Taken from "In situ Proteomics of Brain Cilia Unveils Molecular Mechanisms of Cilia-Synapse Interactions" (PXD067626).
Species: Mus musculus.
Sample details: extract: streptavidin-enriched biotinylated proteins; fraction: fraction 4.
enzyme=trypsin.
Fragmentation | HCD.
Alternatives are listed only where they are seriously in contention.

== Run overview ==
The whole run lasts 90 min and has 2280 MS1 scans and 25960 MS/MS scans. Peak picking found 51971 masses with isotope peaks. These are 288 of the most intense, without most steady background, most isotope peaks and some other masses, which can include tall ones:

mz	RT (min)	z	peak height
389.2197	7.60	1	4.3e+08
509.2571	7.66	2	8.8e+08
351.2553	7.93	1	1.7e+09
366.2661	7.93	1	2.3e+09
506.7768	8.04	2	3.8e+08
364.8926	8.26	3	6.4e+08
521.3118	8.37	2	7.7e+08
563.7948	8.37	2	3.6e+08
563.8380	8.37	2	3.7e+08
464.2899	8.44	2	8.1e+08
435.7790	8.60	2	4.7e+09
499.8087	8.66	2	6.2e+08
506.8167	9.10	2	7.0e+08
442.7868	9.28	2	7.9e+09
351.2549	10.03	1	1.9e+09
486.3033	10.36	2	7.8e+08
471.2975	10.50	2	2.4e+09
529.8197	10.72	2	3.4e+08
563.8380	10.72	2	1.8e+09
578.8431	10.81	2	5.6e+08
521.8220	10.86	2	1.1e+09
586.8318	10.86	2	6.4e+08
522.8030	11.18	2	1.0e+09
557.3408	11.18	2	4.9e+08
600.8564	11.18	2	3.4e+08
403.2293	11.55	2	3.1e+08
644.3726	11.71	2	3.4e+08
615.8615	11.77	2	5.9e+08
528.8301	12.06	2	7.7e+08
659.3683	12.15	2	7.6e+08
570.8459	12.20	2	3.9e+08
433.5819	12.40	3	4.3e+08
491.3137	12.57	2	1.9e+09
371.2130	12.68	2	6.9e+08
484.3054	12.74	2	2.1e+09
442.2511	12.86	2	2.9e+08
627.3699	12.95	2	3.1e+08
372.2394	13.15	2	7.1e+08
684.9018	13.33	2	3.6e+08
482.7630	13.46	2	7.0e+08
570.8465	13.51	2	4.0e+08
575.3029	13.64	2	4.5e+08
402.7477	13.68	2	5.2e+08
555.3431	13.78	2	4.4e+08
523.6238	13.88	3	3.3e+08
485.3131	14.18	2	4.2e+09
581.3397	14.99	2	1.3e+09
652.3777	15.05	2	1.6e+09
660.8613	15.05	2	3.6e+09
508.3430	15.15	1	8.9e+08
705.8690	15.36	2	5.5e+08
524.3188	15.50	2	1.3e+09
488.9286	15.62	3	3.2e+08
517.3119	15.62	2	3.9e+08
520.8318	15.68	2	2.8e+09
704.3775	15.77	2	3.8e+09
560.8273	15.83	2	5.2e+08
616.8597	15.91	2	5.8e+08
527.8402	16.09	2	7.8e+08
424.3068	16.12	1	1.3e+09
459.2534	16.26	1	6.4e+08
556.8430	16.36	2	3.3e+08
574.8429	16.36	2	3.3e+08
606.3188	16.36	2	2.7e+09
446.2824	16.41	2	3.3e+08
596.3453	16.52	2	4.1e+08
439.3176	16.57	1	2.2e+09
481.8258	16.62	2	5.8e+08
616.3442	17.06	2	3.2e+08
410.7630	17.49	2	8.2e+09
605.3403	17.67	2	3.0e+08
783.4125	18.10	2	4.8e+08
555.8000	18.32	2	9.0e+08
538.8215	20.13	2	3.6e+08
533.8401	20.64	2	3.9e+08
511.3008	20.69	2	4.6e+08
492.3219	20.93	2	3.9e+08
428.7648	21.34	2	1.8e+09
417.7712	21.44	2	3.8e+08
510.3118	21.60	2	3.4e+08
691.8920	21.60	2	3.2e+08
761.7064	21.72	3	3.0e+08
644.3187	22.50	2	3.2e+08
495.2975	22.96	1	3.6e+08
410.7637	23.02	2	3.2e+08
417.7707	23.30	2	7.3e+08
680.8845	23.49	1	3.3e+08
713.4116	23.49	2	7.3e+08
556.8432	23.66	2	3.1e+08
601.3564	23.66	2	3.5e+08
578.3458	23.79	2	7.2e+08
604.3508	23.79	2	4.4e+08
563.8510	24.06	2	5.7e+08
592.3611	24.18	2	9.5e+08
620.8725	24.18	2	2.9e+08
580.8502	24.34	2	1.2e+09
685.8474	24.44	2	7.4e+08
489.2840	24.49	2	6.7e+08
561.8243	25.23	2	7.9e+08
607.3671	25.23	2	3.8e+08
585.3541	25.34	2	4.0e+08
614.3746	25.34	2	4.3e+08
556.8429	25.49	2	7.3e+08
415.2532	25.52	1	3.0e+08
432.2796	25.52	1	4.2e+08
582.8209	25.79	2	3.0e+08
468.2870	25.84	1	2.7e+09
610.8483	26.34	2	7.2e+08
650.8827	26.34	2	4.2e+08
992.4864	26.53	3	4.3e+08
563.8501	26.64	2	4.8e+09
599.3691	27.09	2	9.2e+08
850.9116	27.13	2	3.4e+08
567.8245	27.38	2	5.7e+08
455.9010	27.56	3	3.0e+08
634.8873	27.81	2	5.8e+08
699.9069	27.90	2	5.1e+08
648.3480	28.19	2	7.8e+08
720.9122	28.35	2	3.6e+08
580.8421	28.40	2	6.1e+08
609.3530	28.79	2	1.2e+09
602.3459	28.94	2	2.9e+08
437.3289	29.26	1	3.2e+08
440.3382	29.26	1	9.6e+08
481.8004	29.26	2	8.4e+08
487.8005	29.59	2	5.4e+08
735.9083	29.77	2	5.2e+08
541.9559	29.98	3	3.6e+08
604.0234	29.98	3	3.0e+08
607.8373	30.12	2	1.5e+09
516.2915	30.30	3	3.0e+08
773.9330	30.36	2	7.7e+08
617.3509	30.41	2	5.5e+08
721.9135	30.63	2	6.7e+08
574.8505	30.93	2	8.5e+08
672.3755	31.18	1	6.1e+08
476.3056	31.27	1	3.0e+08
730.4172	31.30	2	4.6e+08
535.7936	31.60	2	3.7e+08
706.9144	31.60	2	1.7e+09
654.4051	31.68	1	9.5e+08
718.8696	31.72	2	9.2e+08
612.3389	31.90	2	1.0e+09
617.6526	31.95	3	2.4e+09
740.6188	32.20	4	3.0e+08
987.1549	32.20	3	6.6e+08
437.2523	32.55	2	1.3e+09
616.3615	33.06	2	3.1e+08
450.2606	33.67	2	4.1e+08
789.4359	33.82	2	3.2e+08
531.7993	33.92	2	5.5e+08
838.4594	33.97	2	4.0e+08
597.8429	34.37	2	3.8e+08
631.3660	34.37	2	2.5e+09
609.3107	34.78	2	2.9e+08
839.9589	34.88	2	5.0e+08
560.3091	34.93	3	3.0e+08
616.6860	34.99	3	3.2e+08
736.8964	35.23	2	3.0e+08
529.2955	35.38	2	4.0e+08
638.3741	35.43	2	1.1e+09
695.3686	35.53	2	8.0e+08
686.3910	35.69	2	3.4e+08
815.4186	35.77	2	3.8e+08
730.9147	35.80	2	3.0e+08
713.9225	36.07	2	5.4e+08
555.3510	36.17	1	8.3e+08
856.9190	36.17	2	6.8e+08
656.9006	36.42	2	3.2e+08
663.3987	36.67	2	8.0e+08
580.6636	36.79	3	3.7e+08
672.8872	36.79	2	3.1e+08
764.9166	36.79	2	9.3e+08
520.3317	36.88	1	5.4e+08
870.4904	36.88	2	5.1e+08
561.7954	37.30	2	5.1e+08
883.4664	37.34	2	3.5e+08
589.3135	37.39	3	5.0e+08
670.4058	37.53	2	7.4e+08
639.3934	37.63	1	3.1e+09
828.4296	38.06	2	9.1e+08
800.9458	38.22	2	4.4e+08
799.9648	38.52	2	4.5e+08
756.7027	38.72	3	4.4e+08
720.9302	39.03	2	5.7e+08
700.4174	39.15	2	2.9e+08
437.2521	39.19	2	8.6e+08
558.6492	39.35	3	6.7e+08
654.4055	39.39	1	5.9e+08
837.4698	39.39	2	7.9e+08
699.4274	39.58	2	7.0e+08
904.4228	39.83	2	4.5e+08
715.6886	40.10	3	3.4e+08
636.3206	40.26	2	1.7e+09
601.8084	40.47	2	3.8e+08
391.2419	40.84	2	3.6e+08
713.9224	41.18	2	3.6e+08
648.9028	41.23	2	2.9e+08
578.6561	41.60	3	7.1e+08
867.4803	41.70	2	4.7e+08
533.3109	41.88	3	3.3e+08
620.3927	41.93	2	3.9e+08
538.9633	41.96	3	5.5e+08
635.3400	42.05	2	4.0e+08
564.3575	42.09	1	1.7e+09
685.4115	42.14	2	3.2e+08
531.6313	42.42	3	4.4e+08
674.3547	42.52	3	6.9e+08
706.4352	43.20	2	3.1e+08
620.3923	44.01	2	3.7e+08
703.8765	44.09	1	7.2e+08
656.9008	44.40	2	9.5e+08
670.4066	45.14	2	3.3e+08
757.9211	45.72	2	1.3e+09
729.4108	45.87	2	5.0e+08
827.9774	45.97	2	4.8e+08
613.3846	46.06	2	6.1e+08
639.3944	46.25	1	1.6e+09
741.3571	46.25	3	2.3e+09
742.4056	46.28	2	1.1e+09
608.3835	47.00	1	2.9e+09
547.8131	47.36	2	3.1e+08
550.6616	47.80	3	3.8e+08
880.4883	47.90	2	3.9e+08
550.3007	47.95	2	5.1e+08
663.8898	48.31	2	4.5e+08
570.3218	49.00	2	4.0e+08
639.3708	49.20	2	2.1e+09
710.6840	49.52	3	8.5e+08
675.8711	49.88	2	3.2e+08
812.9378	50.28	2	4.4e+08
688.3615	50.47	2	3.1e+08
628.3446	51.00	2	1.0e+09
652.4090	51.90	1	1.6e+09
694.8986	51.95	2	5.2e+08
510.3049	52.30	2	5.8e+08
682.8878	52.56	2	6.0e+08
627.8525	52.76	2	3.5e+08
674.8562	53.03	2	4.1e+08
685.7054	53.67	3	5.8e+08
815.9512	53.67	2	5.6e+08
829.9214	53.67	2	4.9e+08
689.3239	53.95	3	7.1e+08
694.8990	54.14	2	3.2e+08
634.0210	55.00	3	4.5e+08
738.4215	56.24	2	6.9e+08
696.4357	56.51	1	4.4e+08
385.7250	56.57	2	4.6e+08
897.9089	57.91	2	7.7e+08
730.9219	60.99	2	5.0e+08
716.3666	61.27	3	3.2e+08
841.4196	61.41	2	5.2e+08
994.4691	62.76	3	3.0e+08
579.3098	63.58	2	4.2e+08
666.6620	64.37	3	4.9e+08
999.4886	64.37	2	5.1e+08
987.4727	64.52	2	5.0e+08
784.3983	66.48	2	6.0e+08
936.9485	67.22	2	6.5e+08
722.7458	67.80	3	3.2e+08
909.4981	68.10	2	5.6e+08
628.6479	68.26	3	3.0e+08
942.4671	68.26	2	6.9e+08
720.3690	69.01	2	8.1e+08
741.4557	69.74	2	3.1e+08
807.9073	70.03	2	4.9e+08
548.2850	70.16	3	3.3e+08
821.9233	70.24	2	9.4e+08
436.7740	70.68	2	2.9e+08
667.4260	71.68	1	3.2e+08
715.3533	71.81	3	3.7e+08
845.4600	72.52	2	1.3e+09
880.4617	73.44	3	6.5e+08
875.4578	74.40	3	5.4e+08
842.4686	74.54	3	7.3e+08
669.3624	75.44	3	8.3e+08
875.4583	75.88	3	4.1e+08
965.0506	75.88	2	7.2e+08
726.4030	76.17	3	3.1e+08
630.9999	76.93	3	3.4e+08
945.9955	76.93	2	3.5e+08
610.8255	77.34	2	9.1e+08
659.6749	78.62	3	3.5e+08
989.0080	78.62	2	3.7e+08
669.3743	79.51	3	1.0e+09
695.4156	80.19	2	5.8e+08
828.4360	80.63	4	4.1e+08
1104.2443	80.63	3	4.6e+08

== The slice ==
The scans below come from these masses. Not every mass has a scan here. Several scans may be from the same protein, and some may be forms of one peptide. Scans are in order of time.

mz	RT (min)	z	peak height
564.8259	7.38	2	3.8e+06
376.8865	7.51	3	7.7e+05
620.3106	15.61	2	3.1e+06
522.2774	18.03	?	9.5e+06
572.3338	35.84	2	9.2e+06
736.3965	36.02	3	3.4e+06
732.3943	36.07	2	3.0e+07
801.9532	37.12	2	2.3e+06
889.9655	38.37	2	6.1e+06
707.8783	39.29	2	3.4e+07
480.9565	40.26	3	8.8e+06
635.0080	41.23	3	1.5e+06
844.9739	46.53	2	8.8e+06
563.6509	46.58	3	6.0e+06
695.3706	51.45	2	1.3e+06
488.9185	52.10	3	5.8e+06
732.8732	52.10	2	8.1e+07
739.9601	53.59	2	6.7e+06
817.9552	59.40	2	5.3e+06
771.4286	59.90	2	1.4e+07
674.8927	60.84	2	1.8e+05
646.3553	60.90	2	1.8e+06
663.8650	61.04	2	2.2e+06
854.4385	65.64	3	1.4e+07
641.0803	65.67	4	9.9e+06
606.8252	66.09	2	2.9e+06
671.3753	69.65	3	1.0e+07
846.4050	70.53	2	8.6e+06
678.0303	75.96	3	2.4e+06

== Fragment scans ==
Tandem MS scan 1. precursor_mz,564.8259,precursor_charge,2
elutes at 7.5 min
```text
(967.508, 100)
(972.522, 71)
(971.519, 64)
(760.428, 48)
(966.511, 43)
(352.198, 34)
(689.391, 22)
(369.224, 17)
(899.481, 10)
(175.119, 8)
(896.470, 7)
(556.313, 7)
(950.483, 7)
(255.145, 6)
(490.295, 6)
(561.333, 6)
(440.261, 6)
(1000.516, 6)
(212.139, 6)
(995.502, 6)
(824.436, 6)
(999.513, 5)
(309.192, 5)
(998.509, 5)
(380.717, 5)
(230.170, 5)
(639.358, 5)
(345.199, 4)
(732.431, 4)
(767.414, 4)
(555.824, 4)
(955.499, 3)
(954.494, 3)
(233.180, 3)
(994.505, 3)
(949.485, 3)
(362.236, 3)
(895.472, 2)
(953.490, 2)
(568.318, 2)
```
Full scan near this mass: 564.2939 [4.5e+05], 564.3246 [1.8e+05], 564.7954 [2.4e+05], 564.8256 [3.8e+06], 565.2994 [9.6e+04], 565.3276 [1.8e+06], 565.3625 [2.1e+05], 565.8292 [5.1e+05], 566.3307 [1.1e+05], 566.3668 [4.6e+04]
Call: [TMTpro]-GQAQAPPR, 0.99
Source protein: Myelin-associated glycoprotein (Mag, P20917)
Assigned peaks:
mz,ion
175.119,y1
255.145,y2-NH3
352.198,y3-NH3
362.236,b1
369.224,y3
440.261,y4
490.295,b2
555.824,precursor-H2O++
556.313,precursor-NH3++
561.333,b3
568.318,y5
639.358,y6
689.391,b4
732.431,a5
760.428,b5
767.414,y7

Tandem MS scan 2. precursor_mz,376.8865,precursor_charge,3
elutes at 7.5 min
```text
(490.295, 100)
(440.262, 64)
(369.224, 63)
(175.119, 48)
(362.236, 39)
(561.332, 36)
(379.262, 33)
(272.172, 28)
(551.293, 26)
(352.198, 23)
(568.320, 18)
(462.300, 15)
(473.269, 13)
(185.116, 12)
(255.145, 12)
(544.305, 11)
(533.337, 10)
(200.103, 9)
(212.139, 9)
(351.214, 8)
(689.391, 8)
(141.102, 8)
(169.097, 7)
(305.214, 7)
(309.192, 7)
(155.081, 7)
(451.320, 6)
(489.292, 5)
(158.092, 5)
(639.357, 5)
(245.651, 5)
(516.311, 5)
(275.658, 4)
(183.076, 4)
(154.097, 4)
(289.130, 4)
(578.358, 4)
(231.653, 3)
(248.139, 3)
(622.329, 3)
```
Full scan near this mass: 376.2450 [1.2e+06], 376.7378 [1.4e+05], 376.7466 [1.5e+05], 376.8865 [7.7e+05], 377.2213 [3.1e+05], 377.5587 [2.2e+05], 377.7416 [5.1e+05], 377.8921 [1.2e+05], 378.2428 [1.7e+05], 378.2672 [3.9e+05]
The same neutral mass as scan 1, in a different charge state and at about the same time. Shared peaks include that scan's b2, b3, b4, y1, y3, y4, y5 and y6.
Call: [TMTpro]-GQAQAPPR, 0.99
Source protein: Myelin-associated glycoprotein (Mag, P20917)
Assigned peaks:
mz,ion
141.102,AP-CO internal
158.092,y1-NH3
169.097,AP internal
175.119,y1
185.116,y3++
200.103,QA internal
255.145,y2-NH3
272.172,y2
305.214,whole tag
351.214,y3-H2O
352.198,y3-NH3
362.236,b1
369.224,y3
440.262,y4
462.300,a2
473.269,b2-NH3
490.295,b2
533.337,a3
544.305,b3-NH3
551.293,y5-NH3
561.332,b3
568.320,y5
622.329,y6-NH3
639.357,y6
689.391,b4

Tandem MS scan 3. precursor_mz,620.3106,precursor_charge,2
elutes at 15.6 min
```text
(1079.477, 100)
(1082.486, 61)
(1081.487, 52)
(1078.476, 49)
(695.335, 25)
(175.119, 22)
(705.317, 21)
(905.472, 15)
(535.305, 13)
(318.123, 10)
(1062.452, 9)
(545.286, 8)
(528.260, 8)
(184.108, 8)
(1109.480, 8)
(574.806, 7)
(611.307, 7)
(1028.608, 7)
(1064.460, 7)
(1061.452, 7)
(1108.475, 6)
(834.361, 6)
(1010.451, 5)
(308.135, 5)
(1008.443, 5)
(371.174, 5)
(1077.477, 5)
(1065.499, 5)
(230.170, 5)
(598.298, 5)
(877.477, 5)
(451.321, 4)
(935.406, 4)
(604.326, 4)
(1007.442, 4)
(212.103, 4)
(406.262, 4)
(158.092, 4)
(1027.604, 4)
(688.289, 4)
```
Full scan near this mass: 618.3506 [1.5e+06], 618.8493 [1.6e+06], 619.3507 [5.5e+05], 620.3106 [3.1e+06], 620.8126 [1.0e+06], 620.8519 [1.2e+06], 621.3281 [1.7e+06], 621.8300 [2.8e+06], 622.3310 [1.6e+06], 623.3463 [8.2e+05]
Call: [TMTpro]-TEC[Carbamidomethyl]PLC[Carbamidomethyl]R, 0.99
Source protein: Peroxisome biogenesis factor 10 (Pex10, B1AUE5)
Assigned peaks:
mz,ion
158.092,y1-NH3
175.119,y1
318.123,y2-NH3
371.174,C[Carbamidomethyl]PL internal
406.262,b1
528.260,y4-NH3
535.305,b2
545.286,y4
611.307,precursor-H2O++
688.289,y5-NH3
695.335,b3
705.317,y5
834.361,y6
877.477,a5
905.472,b5
1065.499,b6

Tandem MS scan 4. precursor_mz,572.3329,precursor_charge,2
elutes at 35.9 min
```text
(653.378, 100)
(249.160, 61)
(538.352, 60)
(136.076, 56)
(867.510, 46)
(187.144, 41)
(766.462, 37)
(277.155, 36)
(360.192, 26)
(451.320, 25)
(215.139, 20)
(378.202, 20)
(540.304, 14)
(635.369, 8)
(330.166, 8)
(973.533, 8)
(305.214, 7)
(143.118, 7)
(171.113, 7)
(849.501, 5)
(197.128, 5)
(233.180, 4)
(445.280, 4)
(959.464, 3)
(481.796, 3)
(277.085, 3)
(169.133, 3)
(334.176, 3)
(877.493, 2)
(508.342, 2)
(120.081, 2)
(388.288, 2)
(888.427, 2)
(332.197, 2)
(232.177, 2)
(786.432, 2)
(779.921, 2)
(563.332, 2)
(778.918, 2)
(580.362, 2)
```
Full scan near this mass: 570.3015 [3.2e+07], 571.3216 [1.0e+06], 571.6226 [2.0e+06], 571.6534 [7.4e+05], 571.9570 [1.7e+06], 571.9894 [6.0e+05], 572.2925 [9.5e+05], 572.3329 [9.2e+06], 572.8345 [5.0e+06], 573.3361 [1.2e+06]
Call: YLTLDSK[TMTpro], 0.99
Source protein: Gem (Nuclear organelle) associated protein 4 (Gemin4, Q6P6L6)
Assigned peaks:
mz,ion
136.076,imm Y
187.144,LT-CO internal
197.128,LT-H2O internal
215.139,LT internal
249.160,a2
277.155,b2
305.214,whole tag
330.166,TLD internal
360.192,b3-H2O
378.202,b3
451.320,y1
481.796,y6-H2O++
538.352,y2
563.332,precursor-H2O++
635.369,y3-H2O
653.378,y3
766.462,y4
849.501,y5-H2O
867.510,y5

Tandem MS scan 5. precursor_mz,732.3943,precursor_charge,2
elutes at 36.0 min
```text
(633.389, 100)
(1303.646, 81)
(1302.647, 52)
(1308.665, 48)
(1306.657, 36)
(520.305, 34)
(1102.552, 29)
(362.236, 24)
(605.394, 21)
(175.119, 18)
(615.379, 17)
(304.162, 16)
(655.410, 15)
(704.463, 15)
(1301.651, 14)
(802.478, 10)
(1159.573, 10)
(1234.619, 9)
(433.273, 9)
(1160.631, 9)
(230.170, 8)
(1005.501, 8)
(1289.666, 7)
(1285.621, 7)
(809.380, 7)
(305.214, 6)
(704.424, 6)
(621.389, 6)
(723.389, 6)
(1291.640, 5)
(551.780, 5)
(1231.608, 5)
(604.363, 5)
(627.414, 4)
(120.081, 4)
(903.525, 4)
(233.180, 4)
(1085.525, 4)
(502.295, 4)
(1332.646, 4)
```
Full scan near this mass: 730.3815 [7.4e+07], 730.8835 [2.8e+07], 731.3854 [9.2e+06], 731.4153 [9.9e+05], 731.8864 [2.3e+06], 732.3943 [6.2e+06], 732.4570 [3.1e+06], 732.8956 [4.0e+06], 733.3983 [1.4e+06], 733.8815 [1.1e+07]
Call: [TMTpro]-GPPVFTQEER, 0.99
Source protein: Ethanolamine-phosphate cytidylyltransferase (Pcyt2, Q922E4)
Assigned peaks:
mz,ion
120.081,imm F
175.119,y1
304.162,y2
305.214,whole tag
362.236,b1
551.780,y9++
627.414,a4
655.410,b4
723.389,precursor-H2O++
802.478,b5
809.380,y6
903.525,b6
1005.501,y8
1085.525,y9-NH3
1102.552,y9
1160.631,b8
1289.666,b9

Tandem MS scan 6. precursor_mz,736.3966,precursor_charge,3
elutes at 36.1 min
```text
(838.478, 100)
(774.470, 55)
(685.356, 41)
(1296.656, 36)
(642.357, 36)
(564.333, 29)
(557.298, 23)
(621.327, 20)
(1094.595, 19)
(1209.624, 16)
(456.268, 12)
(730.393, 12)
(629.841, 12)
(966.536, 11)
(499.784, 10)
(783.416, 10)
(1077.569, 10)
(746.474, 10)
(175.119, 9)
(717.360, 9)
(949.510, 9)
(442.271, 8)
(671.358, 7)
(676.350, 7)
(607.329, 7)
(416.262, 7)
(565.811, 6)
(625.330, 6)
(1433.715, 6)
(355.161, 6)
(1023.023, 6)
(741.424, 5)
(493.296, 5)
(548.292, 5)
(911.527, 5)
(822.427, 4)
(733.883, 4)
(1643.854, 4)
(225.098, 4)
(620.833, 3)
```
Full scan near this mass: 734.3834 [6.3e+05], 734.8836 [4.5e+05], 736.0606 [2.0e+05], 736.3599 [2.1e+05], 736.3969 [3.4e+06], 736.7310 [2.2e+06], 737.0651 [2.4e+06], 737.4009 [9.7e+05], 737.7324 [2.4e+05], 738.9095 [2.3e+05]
Call: [TMTpro]-STAPLHSDQQPVPEQLR, 0.99
Source protein: Diacylglycerol kinase zeta (Dgkz, Q80UP3)
Assigned peaks:
mz,ion
175.119,y1
225.098,HS internal
355.161,PEQ internal
416.262,y3
456.268,b6++
493.296,b2
499.784,b7++
548.292,b8-H2O++
557.298,b8++
564.333,b3
621.327,b9++
625.330,y5-NH3
642.357,y5
676.350,b10-H2O++
685.356,b10++
717.360,y12++
730.393,precursor-H2O+++
733.883,b11++
741.424,y6
746.474,a5
774.470,b5
783.416,b12++
822.427,y14++
838.478,y7
911.527,b6
949.510,y8-NH3
966.536,y8
1077.569,y9-NH3
1094.595,y9
1209.624,y10
1296.656,y11
1433.715,y12
1643.854,y14

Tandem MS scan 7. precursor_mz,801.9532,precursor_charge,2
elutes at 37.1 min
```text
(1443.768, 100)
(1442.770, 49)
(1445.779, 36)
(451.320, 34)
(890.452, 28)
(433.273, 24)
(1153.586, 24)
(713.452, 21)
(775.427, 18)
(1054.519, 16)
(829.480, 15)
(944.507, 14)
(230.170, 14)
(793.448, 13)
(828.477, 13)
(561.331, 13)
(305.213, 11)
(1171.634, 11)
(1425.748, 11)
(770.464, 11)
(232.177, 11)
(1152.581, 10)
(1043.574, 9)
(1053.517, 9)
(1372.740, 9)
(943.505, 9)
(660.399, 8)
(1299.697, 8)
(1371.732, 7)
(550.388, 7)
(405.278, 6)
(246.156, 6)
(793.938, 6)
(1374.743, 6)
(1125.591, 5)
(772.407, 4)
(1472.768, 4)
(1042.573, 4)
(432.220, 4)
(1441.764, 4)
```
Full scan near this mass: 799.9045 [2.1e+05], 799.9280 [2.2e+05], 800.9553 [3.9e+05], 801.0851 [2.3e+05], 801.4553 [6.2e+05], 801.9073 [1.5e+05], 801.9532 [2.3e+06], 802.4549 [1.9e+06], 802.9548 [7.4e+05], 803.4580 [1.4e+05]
Call: [TMTpro]-QQVDDYVK[TMTpro], 0.99
Source protein: IQ calmodulin-binding motif-containing protein 1 (Iqcb1, Q8BP00)
Assigned peaks:
mz,ion
305.213,whole tag
405.278,a1
433.273,b1
451.320,y1
550.388,y2
561.331,b2
660.399,b3
713.452,y3
775.427,b4
828.477,y4
890.452,b5
943.505,y5
1042.573,y6
1053.517,b6
1152.581,b7

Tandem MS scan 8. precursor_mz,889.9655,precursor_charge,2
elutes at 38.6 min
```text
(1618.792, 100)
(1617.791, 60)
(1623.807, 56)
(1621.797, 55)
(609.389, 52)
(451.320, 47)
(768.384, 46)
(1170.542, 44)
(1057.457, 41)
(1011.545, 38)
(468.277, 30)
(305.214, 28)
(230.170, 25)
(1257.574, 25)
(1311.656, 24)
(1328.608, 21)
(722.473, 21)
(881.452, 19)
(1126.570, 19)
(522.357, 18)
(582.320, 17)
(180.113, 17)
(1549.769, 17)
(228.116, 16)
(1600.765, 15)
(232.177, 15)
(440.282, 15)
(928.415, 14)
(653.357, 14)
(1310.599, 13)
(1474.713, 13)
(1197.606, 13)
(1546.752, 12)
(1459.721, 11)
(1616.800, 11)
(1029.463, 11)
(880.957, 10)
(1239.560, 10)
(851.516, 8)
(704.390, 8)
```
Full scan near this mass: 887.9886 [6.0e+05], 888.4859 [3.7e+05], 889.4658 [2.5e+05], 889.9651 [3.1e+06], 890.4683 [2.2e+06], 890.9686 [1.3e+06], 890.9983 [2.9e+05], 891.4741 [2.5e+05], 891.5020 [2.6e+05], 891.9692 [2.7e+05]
Call: [TMTpro]-YNADC[Carbamidomethyl]ELSAK[TMTpro], 0.99
Source protein: Metaxin (Mtx3, D3YTP3)
Assigned peaks:
mz,ion
305.214,whole tag
440.282,a1
451.320,y1
468.277,b1
522.357,y2
582.320,b2
609.389,y3
653.357,b3
722.473,y4
768.384,b4
851.516,y5
880.957,precursor-H2O++
881.452,precursor-NH3++
928.415,b5
1011.545,y6
1029.463,a6
1057.457,b6
1126.570,y7
1170.542,b7
1197.606,y8
1239.560,b8-H2O
1257.574,b8
1310.599,b9-H2O
1311.656,y9
1328.608,b9

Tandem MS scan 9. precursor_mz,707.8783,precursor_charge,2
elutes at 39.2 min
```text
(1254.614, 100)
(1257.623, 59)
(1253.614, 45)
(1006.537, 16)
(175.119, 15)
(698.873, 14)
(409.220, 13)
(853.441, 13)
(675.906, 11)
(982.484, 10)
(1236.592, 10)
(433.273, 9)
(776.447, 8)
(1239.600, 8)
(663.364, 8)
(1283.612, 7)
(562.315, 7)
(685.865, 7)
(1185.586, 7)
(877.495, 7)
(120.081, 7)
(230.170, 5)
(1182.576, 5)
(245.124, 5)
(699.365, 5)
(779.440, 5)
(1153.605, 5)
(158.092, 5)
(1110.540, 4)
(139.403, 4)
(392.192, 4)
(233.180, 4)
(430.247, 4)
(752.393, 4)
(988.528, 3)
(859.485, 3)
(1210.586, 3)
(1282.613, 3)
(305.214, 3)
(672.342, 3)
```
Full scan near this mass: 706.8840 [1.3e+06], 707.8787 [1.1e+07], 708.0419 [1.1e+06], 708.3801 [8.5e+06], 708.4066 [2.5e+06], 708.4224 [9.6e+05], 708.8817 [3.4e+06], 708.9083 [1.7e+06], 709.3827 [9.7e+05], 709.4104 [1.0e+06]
Call: [TMTpro]-QETLTEFSR, 0.99
Source protein: IQ calmodulin-binding motif-containing protein 1 (Iqcb1, Q8BP00)
Assigned peaks:
mz,ion
120.081,imm F
158.092,y1-NH3
175.119,y1
245.124,y2-NH3
305.214,whole tag
392.192,y3-NH3
409.220,y3
433.273,b1
562.315,b2
663.364,b3
698.873,precursor-H2O++
699.365,precursor-NH3++
752.393,y6
776.447,b4
853.441,y7
859.485,b5-H2O
877.495,b5
982.484,y8
988.528,b6-H2O
1006.537,b6
1153.605,b7

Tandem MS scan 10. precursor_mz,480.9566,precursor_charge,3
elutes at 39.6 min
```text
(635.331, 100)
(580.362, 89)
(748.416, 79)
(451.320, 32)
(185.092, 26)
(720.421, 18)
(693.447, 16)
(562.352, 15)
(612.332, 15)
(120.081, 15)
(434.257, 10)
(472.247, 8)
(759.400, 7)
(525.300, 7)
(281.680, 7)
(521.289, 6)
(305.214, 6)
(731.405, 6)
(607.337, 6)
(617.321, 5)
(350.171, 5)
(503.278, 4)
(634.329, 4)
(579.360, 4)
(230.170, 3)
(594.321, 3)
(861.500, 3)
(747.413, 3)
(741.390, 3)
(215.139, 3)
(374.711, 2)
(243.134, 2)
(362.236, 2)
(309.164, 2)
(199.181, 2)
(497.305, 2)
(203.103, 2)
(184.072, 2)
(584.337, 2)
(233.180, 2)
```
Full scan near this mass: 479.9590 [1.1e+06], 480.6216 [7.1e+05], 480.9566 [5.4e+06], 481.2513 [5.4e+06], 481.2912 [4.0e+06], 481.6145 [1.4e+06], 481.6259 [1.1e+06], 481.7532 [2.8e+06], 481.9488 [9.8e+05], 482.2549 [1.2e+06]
Call: [TMTpro]-ESNLIEK[TMTpro], 0.99
Source protein: Metaxin (Mtx3, D3YTP3)
Assigned peaks:
mz,ion
215.139,IE-CO internal
243.134,IE internal
281.680,y2-H2O++
305.214,whole tag
434.257,b1
451.320,y1
503.278,b2-H2O
521.289,b2
562.352,y2-H2O
580.362,y2
607.337,a3
617.321,b3-H2O
635.331,b3
693.447,y3
720.421,a4
748.416,b4
861.500,b5

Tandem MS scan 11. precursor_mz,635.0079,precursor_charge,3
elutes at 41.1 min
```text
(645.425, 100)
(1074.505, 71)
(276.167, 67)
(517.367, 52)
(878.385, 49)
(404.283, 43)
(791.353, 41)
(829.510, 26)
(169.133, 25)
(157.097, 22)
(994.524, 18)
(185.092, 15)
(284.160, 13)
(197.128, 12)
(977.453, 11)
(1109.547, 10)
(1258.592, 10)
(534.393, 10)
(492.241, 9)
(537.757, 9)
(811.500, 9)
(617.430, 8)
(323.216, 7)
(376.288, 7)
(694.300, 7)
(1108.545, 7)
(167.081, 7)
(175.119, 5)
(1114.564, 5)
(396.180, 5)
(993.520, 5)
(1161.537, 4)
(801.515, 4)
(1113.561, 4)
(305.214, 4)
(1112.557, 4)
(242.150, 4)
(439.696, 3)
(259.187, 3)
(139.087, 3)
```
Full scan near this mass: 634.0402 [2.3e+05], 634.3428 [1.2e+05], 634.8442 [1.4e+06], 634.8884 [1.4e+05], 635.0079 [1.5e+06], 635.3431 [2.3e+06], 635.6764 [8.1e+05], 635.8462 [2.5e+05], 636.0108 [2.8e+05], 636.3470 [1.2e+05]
Call: [TMTpro]-VLQPSPVSPSDTDTR, 0.99
Source protein: Gem (Nuclear organelle) associated protein 4 (Gemin4, Q6P6L6)
Assigned peaks:
mz,ion
157.097,PS-CO internal
167.081,PS-H2O internal
169.133,PV-CO internal
175.119,y1
185.092,PS internal
197.128,PV internal
242.150,LQ internal
276.167,y2
284.160,SPV internal
305.214,whole tag
376.288,a1
396.180,y7++
404.283,b1
439.696,y8++
492.241,y4
517.367,b2
537.757,y10++
617.430,a3
645.425,b3
694.300,y6
791.353,y7
801.515,a5
811.500,b5-H2O
829.510,b5
878.385,y8
977.453,y9
1074.505,y10
1161.537,y11
1258.592,y12

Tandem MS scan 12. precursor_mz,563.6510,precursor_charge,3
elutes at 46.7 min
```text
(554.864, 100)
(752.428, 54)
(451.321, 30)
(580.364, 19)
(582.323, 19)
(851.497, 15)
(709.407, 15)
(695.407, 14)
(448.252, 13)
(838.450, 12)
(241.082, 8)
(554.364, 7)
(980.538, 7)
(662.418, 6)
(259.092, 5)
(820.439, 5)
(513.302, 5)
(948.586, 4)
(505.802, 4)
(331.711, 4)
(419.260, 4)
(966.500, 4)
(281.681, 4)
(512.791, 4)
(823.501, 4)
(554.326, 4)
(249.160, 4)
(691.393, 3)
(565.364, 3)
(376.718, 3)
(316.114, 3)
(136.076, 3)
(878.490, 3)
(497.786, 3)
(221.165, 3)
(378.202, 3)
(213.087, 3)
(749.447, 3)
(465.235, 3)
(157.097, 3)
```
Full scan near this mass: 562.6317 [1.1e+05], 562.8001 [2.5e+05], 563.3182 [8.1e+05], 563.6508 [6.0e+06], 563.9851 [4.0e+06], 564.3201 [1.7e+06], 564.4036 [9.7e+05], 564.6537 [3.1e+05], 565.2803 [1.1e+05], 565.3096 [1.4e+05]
Call: [TMTpro]-NYLGVEEEK[TMTpro], 0.99
Source protein: Zinc transporter ZIP10 (Slc39a10, Q6P5F6)
Assigned peaks:
mz,ion
136.076,imm Y
157.097,GV internal
241.082,EE-H2O internal
259.092,EE internal
281.681,y2-H2O++
419.260,b1
451.321,y1
554.326,a2
580.364,y2
582.323,b2
691.393,y3-H2O
695.407,b3
709.407,y3
752.428,b4
820.439,y4-H2O
823.501,a5
838.450,y4
851.497,b5
980.538,b6

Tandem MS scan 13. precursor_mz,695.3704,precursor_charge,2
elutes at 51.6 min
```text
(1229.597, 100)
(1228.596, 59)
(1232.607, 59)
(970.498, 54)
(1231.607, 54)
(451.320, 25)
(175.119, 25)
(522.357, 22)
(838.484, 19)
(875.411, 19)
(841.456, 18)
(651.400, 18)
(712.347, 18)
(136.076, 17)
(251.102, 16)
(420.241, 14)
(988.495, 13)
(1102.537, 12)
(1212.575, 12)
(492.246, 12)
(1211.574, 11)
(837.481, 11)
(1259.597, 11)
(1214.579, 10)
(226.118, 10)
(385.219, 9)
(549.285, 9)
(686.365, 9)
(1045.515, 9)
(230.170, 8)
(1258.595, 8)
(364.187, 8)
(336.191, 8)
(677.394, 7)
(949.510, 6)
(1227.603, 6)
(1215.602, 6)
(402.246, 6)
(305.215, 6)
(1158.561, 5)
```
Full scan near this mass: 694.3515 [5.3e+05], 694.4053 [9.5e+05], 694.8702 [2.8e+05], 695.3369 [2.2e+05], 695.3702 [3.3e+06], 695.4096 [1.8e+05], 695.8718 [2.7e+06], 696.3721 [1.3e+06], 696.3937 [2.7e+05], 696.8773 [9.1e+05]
Call: [TMTpro]-DEYYLGGLR, 0.99
Source protein: Peroxisome biogenesis factor 10 (Pex10, B1AUE5)
Assigned peaks:
mz,ion
136.076,imm Y
175.119,y1
305.215,whole tag
385.219,y4-NH3
402.246,y4
420.241,b1
549.285,b2
686.365,precursor-H2O++
712.347,b3
841.456,y7
875.411,b4
970.498,y8
988.495,b5
1045.515,b6
1102.537,b7

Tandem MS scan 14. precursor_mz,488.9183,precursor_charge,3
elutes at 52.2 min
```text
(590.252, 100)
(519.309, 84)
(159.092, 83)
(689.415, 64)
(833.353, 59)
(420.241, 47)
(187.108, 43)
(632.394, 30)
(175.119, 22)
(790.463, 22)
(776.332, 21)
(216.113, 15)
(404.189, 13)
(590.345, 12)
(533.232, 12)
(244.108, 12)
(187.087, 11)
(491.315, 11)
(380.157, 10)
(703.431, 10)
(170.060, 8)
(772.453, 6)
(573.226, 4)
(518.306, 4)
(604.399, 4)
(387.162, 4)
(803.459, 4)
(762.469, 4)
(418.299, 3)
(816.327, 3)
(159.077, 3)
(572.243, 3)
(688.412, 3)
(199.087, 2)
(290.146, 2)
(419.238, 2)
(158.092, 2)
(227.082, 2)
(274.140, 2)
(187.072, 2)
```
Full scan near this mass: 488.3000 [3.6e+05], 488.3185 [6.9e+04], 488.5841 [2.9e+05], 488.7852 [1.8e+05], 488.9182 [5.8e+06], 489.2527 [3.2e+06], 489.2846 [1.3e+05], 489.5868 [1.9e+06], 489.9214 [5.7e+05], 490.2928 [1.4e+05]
Call: [TMTpro]-DVLGWGENDR, 0.99
Source protein: Serine/threonine-protein phosphatase PP1-gamma catalytic subunit (Ppp1cc, P63087)
Assigned peaks:
mz,ion
158.092,y1-NH3
159.077,GE-CO internal
159.092,imm W
175.119,y1
187.072,GE internal
216.113,GW-CO internal
244.108,GW internal
290.146,y2
380.157,y6-NH3++
387.162,y3-NH3
404.189,y3
420.241,b1
491.315,a2
519.309,b2
533.232,y4
572.243,y5-H2O
573.226,y5-NH3
590.252,y5
604.399,a3
632.394,b3
689.415,b4
776.332,y6
816.327,y7-NH3
833.353,y7

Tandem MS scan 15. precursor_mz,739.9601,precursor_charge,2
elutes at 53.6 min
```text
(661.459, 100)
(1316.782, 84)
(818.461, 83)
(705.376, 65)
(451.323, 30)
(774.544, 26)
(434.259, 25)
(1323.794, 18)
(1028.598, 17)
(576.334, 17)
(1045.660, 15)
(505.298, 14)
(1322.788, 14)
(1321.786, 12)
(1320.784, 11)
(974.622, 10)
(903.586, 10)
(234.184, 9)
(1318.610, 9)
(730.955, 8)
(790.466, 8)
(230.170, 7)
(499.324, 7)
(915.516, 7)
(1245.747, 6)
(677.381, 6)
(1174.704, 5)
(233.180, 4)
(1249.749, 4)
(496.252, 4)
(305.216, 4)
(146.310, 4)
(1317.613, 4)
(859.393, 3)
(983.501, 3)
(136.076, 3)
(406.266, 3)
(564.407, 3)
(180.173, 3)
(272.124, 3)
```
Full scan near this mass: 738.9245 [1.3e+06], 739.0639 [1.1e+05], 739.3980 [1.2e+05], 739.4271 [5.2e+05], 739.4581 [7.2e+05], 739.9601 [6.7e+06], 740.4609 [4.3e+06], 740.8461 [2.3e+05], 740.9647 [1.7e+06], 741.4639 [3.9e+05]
Call: [TMTpro]-EAAELPIK[TMTpro], 0.99
Source protein: Zinc transporter ZIP10 (Slc39a10, Q6P5F6)
Assigned peaks:
mz,ion
272.124,AAE internal
305.216,whole tag
406.266,a1
434.259,b1
451.323,y1
505.298,b2
564.407,y2
576.334,b3
661.459,y3
677.381,a4
705.376,b4
730.955,precursor-H2O++
774.544,y4
790.466,a5
818.461,b5
903.586,y5
915.516,b6
974.622,y6
1028.598,b7
1045.660,y7

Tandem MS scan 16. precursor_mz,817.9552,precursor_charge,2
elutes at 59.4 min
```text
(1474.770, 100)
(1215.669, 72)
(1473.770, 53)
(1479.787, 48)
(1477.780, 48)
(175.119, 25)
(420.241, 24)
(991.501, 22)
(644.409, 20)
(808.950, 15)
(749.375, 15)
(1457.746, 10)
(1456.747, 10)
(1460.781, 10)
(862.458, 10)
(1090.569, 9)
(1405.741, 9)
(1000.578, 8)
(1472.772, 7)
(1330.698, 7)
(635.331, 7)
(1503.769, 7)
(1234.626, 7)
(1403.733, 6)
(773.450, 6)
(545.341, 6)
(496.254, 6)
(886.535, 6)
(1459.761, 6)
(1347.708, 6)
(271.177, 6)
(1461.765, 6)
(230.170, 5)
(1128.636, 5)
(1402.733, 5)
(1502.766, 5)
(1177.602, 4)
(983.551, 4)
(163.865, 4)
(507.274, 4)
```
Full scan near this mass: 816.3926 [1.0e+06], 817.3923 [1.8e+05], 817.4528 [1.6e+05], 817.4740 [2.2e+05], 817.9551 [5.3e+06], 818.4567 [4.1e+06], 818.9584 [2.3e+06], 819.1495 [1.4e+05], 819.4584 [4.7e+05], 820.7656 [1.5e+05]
Call: [TMTpro]-DSQNLEVSGLLR, 0.99
Source protein: Peroxisomal membrane protein 2 (Pxmp2, Q5D073)
Assigned peaks:
mz,ion
175.119,y1
271.177,y2-NH3
420.241,b1
507.274,b2
545.341,y5
635.331,b3
644.409,y6
749.375,b4
773.450,y7
808.950,precursor-H2O++
862.458,b5
886.535,y8
983.551,y9-NH3
991.501,b6
1000.578,y9
1090.569,b7
1128.636,y10
1177.602,b8
1215.669,y11
1234.626,b9
1347.708,b10
1460.781,b11

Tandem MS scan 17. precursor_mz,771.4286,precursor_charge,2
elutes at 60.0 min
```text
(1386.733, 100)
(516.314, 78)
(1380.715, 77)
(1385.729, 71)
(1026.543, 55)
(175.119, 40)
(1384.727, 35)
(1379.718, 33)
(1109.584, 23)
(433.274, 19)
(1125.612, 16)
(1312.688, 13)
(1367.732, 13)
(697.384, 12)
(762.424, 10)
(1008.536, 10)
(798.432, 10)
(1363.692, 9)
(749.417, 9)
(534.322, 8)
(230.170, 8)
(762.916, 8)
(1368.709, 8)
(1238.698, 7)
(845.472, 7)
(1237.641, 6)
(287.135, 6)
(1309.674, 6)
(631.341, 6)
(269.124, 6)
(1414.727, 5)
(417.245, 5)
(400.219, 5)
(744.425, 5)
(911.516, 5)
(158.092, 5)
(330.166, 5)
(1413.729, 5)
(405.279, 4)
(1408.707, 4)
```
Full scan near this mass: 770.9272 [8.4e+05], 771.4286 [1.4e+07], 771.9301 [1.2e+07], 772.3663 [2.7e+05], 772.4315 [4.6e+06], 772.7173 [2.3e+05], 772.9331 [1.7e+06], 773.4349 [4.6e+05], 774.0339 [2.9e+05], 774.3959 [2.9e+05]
Call: [TMTpro]-QTYTLDVLER, 0.99
Source protein: Fibroblast growth factor receptor 3 (Fgfr3, Q61851)
Assigned peaks:
mz,ion
158.092,y1-NH3
175.119,y1
287.135,y2-NH3
330.166,TLD internal
400.219,y3-NH3
405.279,a1
417.245,y3
433.274,b1
516.314,y4
534.322,b2
631.341,y5
697.384,b3
744.425,y6
762.424,precursor-H2O++
762.916,precursor-NH3++
798.432,b4
845.472,y7
911.516,b5
1008.536,y8
1026.543,b6
1109.584,y9
1125.612,b7
1238.698,b8
1367.732,b9

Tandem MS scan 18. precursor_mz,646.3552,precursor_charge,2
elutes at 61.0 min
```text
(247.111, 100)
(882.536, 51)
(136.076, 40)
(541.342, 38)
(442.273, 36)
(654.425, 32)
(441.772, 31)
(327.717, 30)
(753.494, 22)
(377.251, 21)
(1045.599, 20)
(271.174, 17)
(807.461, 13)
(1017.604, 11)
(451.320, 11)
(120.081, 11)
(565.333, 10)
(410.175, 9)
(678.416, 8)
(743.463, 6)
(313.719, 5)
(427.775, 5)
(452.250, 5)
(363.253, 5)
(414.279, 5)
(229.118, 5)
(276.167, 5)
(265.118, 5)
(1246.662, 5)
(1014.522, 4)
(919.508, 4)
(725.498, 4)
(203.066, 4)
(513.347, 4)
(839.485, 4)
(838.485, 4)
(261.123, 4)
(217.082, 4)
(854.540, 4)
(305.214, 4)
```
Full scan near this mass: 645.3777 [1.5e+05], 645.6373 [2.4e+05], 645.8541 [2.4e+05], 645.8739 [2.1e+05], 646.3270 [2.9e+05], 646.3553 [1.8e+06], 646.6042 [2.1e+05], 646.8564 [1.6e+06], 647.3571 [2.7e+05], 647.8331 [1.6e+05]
Call: [TMTpro]-HVLVEYPM, 0.99
Source protein: Biliverdin reductase A (Blvra, Q9CY64)
Assigned peaks:
mz,ion
136.076,imm Y
229.118,VE internal
247.111,y2
261.123,YP internal
305.214,whole tag
377.251,b4++
410.175,y3
414.279,a1
441.772,b5++
442.273,b1
513.347,a2
541.342,b2
654.425,b3
725.498,a4
753.494,b4
854.540,a5
882.536,b5
1017.604,a6
1045.599,b6

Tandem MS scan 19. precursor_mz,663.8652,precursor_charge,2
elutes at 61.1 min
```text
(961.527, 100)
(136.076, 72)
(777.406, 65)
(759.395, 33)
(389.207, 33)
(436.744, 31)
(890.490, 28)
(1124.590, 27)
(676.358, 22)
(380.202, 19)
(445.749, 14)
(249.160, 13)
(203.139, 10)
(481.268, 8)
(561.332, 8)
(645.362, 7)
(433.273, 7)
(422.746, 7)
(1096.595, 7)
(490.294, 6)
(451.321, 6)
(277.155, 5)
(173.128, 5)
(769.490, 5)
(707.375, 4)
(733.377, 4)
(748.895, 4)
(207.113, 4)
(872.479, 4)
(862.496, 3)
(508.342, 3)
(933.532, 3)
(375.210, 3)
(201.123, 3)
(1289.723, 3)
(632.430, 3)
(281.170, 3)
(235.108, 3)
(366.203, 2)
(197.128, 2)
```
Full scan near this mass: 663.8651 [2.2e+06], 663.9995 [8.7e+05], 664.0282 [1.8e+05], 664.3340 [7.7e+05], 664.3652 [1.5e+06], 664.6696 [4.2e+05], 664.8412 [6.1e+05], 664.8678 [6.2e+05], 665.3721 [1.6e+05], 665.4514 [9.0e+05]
Call: [TMTpro]-QGADTLAYIA, 0.99
Source protein: Metaxin (Mtx3, D3YTP3)
Assigned peaks:
mz,ion
136.076,imm Y
203.139,y2
207.113,AY-CO internal
235.108,AY internal
249.160,YI-CO internal
277.155,YI internal
366.203,y3
433.273,b1
490.294,b2
561.332,b3
676.358,b4
759.395,b5-H2O
777.406,b5
862.496,a6
872.479,b6-H2O
890.490,b6
933.532,a7
961.527,b7
1096.595,a8
1124.590,b8

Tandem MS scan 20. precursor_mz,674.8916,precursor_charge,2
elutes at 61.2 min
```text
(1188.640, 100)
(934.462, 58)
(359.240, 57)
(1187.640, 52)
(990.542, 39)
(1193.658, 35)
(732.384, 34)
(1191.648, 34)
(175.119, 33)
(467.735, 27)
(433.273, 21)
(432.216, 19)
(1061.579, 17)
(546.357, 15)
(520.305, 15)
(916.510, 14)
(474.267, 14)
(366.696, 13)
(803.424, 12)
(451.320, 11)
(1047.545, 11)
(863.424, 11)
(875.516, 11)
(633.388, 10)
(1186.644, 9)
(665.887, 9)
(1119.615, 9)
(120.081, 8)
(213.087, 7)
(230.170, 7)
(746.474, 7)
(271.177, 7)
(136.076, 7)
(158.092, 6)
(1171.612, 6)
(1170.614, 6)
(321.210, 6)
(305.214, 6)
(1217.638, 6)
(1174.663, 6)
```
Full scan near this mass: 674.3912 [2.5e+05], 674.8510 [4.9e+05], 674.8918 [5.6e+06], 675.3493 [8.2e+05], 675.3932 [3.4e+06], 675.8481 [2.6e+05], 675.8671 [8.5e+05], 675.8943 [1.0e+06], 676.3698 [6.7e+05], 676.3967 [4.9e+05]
Call: [TMTpro]-QISLEDALR, 0.99
Source protein: Biliverdin reductase A (Blvra, Q9CY64)
Assigned peaks:
mz,ion
158.092,y1-NH3
175.119,y1
271.177,y2-NH3
305.214,whole tag
359.240,y3
433.273,b1
474.267,y4
546.357,b2
633.388,b3
665.887,precursor-H2O++
746.474,b4
803.424,y7
875.516,b5
916.510,y8
990.542,b6
1061.579,b7
1174.663,b8

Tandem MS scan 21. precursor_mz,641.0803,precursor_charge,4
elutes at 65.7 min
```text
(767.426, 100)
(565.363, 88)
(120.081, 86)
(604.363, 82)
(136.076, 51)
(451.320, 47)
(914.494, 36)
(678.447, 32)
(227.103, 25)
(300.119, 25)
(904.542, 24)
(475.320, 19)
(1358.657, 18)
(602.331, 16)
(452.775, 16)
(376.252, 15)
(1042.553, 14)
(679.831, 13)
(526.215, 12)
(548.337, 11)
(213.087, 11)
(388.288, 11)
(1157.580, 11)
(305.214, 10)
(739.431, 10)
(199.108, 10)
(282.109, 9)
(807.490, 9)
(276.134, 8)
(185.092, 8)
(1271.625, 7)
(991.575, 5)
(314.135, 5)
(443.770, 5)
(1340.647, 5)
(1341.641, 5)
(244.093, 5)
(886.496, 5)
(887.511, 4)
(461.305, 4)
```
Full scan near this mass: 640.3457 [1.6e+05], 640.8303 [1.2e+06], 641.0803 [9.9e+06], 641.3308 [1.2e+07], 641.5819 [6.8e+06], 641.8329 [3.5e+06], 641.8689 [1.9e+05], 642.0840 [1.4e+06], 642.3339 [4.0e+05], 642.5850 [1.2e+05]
Call: [TMTpro]-AVEYFQDNSPDSPELNK[TMTpro], 0.99
Source protein: Exocyst complex component 7 (Exoc7, O35250)
Assigned peaks:
mz,ion
120.081,imm F
136.076,imm Y
185.092,SP internal
199.108,PE-CO internal
213.087,PD internal
227.103,PE internal
244.093,QD internal
276.134,FQ internal
282.109,SPD-H2O internal
300.119,SPD internal
305.214,whole tag
314.135,SPE internal
376.252,b1
443.770,y5-H2O++
451.320,y1
452.775,y5++
475.320,b2
526.215,PDSPE internal
548.337,y2-NH3
565.363,y2
602.331,y8++
604.363,b3
678.447,y3
739.431,a4
767.426,b4
807.490,y4
886.496,a5
887.511,y5-NH3
904.542,y5
914.494,b5
991.575,y6
1042.553,b6
1157.580,b7
1271.625,b8
1340.647,b9-H2O
1341.641,b9-H2O M+1
1358.657,b9

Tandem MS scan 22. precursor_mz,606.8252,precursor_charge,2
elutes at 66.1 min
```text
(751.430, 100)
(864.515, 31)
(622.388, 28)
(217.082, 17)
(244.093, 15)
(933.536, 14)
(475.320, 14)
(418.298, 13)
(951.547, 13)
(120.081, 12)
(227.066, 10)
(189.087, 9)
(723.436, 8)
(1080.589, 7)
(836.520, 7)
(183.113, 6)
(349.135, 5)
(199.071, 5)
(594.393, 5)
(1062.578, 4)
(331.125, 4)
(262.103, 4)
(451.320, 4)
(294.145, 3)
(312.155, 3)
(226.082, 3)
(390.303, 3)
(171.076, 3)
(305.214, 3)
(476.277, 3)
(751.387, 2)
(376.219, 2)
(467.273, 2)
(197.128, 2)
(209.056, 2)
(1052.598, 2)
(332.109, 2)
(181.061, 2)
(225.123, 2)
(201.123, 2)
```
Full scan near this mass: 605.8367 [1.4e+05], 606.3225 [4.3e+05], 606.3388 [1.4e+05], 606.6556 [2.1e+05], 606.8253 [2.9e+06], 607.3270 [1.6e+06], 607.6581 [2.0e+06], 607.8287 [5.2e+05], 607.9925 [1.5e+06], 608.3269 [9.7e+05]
Call: unknown

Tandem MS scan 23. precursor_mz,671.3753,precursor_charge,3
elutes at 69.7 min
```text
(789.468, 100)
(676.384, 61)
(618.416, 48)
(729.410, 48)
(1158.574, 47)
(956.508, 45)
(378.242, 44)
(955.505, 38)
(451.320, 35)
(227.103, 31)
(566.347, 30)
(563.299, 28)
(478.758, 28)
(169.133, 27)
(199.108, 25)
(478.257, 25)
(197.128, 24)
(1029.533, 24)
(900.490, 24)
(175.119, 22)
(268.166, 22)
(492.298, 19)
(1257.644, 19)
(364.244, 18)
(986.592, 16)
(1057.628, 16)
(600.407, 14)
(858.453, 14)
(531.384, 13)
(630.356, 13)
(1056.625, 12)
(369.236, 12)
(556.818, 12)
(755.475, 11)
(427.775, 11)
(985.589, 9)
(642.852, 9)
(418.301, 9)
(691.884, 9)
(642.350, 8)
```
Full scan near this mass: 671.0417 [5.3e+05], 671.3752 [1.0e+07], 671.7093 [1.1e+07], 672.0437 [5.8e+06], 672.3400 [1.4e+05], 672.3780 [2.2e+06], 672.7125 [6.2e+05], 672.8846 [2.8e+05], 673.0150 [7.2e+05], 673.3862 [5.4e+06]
Call: [TMTpro]-ILSHVEEGNVVQLDR, 0.99
Source protein: Diacylglycerol kinase zeta (Dgkz, Q80UP3)
Assigned peaks:
mz,ion
175.119,y1
369.236,b4-H2O++
378.242,b4++
418.301,b1
427.775,b5++
492.298,b6++
531.384,b2
556.818,b7++
600.407,b3-H2O
618.416,b3
630.356,y5
642.350,b9++
642.852,b9++ M+1
691.884,b10++
755.475,b4
900.490,y8
1029.533,y9
1158.574,y10
1257.644,y11

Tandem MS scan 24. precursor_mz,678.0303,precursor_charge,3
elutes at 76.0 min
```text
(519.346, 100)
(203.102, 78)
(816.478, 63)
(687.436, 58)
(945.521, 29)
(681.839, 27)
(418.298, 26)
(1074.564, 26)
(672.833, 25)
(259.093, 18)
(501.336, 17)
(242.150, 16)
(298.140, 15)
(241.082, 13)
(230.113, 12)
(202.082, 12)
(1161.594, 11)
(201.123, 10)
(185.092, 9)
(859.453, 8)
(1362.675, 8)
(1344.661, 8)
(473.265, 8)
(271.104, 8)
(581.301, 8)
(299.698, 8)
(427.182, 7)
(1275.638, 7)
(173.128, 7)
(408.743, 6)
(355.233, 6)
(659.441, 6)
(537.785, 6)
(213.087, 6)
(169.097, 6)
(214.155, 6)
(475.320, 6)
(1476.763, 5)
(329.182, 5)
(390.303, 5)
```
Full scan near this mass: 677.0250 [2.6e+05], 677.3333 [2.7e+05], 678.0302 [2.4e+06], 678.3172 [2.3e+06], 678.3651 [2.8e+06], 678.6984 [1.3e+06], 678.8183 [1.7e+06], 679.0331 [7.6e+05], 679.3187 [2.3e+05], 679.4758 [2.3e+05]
Call: [TMTpro]-LTPAEEESNSLQLLSP, 0.99
Source protein: Metaxin (Mtx3, D3YTP3)
Assigned peaks:
mz,ion
169.097,PA internal
173.128,SL-CO internal
185.092,y2-H2O
201.123,SL internal
202.082,SN internal
203.102,y2
214.155,LQ-CO internal
241.082,EE-H2O internal
242.150,LQ internal
259.093,EE internal
298.140,PAE internal
329.182,SLQ internal
355.233,LQL internal
390.303,a1
418.298,b1
427.182,PAEE internal
501.336,b2-H2O
519.346,b2
659.441,a4
687.436,b4
816.478,b5
945.521,b6
1074.564,b7
1161.594,b8
1275.638,b9
1344.661,b10-H2O
1362.675,b10

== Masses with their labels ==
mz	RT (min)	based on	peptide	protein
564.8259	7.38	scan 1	[TMTpro]-GQAQAPPR	Mag
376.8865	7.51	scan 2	[TMTpro]-GQAQAPPR	Mag
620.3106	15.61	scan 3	[TMTpro]-TEC[Carbamidomethyl]PLC[Carbamidomethyl]R	Pex10
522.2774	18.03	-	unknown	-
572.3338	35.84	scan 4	YLTLDSK[TMTpro]	Gemin4
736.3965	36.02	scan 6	[TMTpro]-STAPLHSDQQPVPEQLR	Dgkz
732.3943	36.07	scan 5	[TMTpro]-GPPVFTQEER	Pcyt2
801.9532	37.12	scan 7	[TMTpro]-QQVDDYVK[TMTpro]	Iqcb1
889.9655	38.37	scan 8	[TMTpro]-YNADC[Carbamidomethyl]ELSAK[TMTpro]	Mtx3
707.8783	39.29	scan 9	[TMTpro]-QETLTEFSR	Iqcb1
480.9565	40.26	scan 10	[TMTpro]-ESNLIEK[TMTpro]	Mtx3
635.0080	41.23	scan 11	[TMTpro]-VLQPSPVSPSDTDTR	Gemin4
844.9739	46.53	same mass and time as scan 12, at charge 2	[TMTpro]-NYLGVEEEK[TMTpro]	Slc39a10
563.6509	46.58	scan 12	[TMTpro]-NYLGVEEEK[TMTpro]	Slc39a10
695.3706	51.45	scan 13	[TMTpro]-DEYYLGGLR	Pex10
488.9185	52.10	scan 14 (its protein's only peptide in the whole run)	[TMTpro]-DVLGWGENDR	Ppp1cc (rests on one peptide)
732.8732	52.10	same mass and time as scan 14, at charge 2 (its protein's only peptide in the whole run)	[TMTpro]-DVLGWGENDR	Ppp1cc (rests on one peptide)
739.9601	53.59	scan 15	[TMTpro]-EAAELPIK[TMTpro]	Slc39a10
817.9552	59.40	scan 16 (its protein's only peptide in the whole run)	[TMTpro]-DSQNLEVSGLLR	Pxmp2 (rests on one peptide)
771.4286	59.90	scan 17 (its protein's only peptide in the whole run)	[TMTpro]-QTYTLDVLER	Fgfr3 (rests on one peptide)
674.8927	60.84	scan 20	[TMTpro]-QISLEDALR	Blvra
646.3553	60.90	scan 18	[TMTpro]-HVLVEYPM	Blvra
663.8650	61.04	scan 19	[TMTpro]-QGADTLAYIA	Mtx3
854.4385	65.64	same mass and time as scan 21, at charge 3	[TMTpro]-AVEYFQDNSPDSPELNK[TMTpro]	Exoc7
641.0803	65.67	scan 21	[TMTpro]-AVEYFQDNSPDSPELNK[TMTpro]	Exoc7
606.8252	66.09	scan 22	unknown	-
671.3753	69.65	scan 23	[TMTpro]-ILSHVEEGNVVQLDR	Dgkz
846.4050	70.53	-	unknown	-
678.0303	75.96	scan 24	[TMTpro]-LTPAEEESNSLQLLSP	Mtx3

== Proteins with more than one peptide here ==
- Scans 3 and 13: 2 peptides of Peroxisome biogenesis factor 10 (Pex10, B1AUE5). These scans cover residues 16-24 and 303-309 of its 324 residues.
- Scans 4 and 11: 2 peptides of Gem (Nuclear organelle) associated protein 4 (Gemin4, Q6P6L6). These scans cover residues 77-91 and 720-726 of its 1058 residues.
- Scans 6 and 23: 2 peptides of Diacylglycerol kinase zeta (Dgkz, Q80UP3). These scans cover residues 405-419 and 630-646 of its 929 residues.
- Scans 7 and 9: 2 peptides of IQ calmodulin-binding motif-containing protein 1 (Iqcb1, Q8BP00). These scans cover residues 264-272 and 460-467 of its 598 residues.
- Scans 8, 10, 19 and 24: 4 peptides of Metaxin (Mtx3, D3YTP3). These scans cover residues 78-97, 270-276 and 297-312 of its 312 residues.
- Scans 12 and 15: 2 peptides of Zinc transporter ZIP10 (Slc39a10, Q6P5F6). These scans cover residues 158-165 and 597-605 of its 833 residues.
- Scans 18 and 20: 2 peptides of Biliverdin reductase A (Blvra, Q9CY64). These scans cover residues 55-63 and 92-99 of its 295 residues.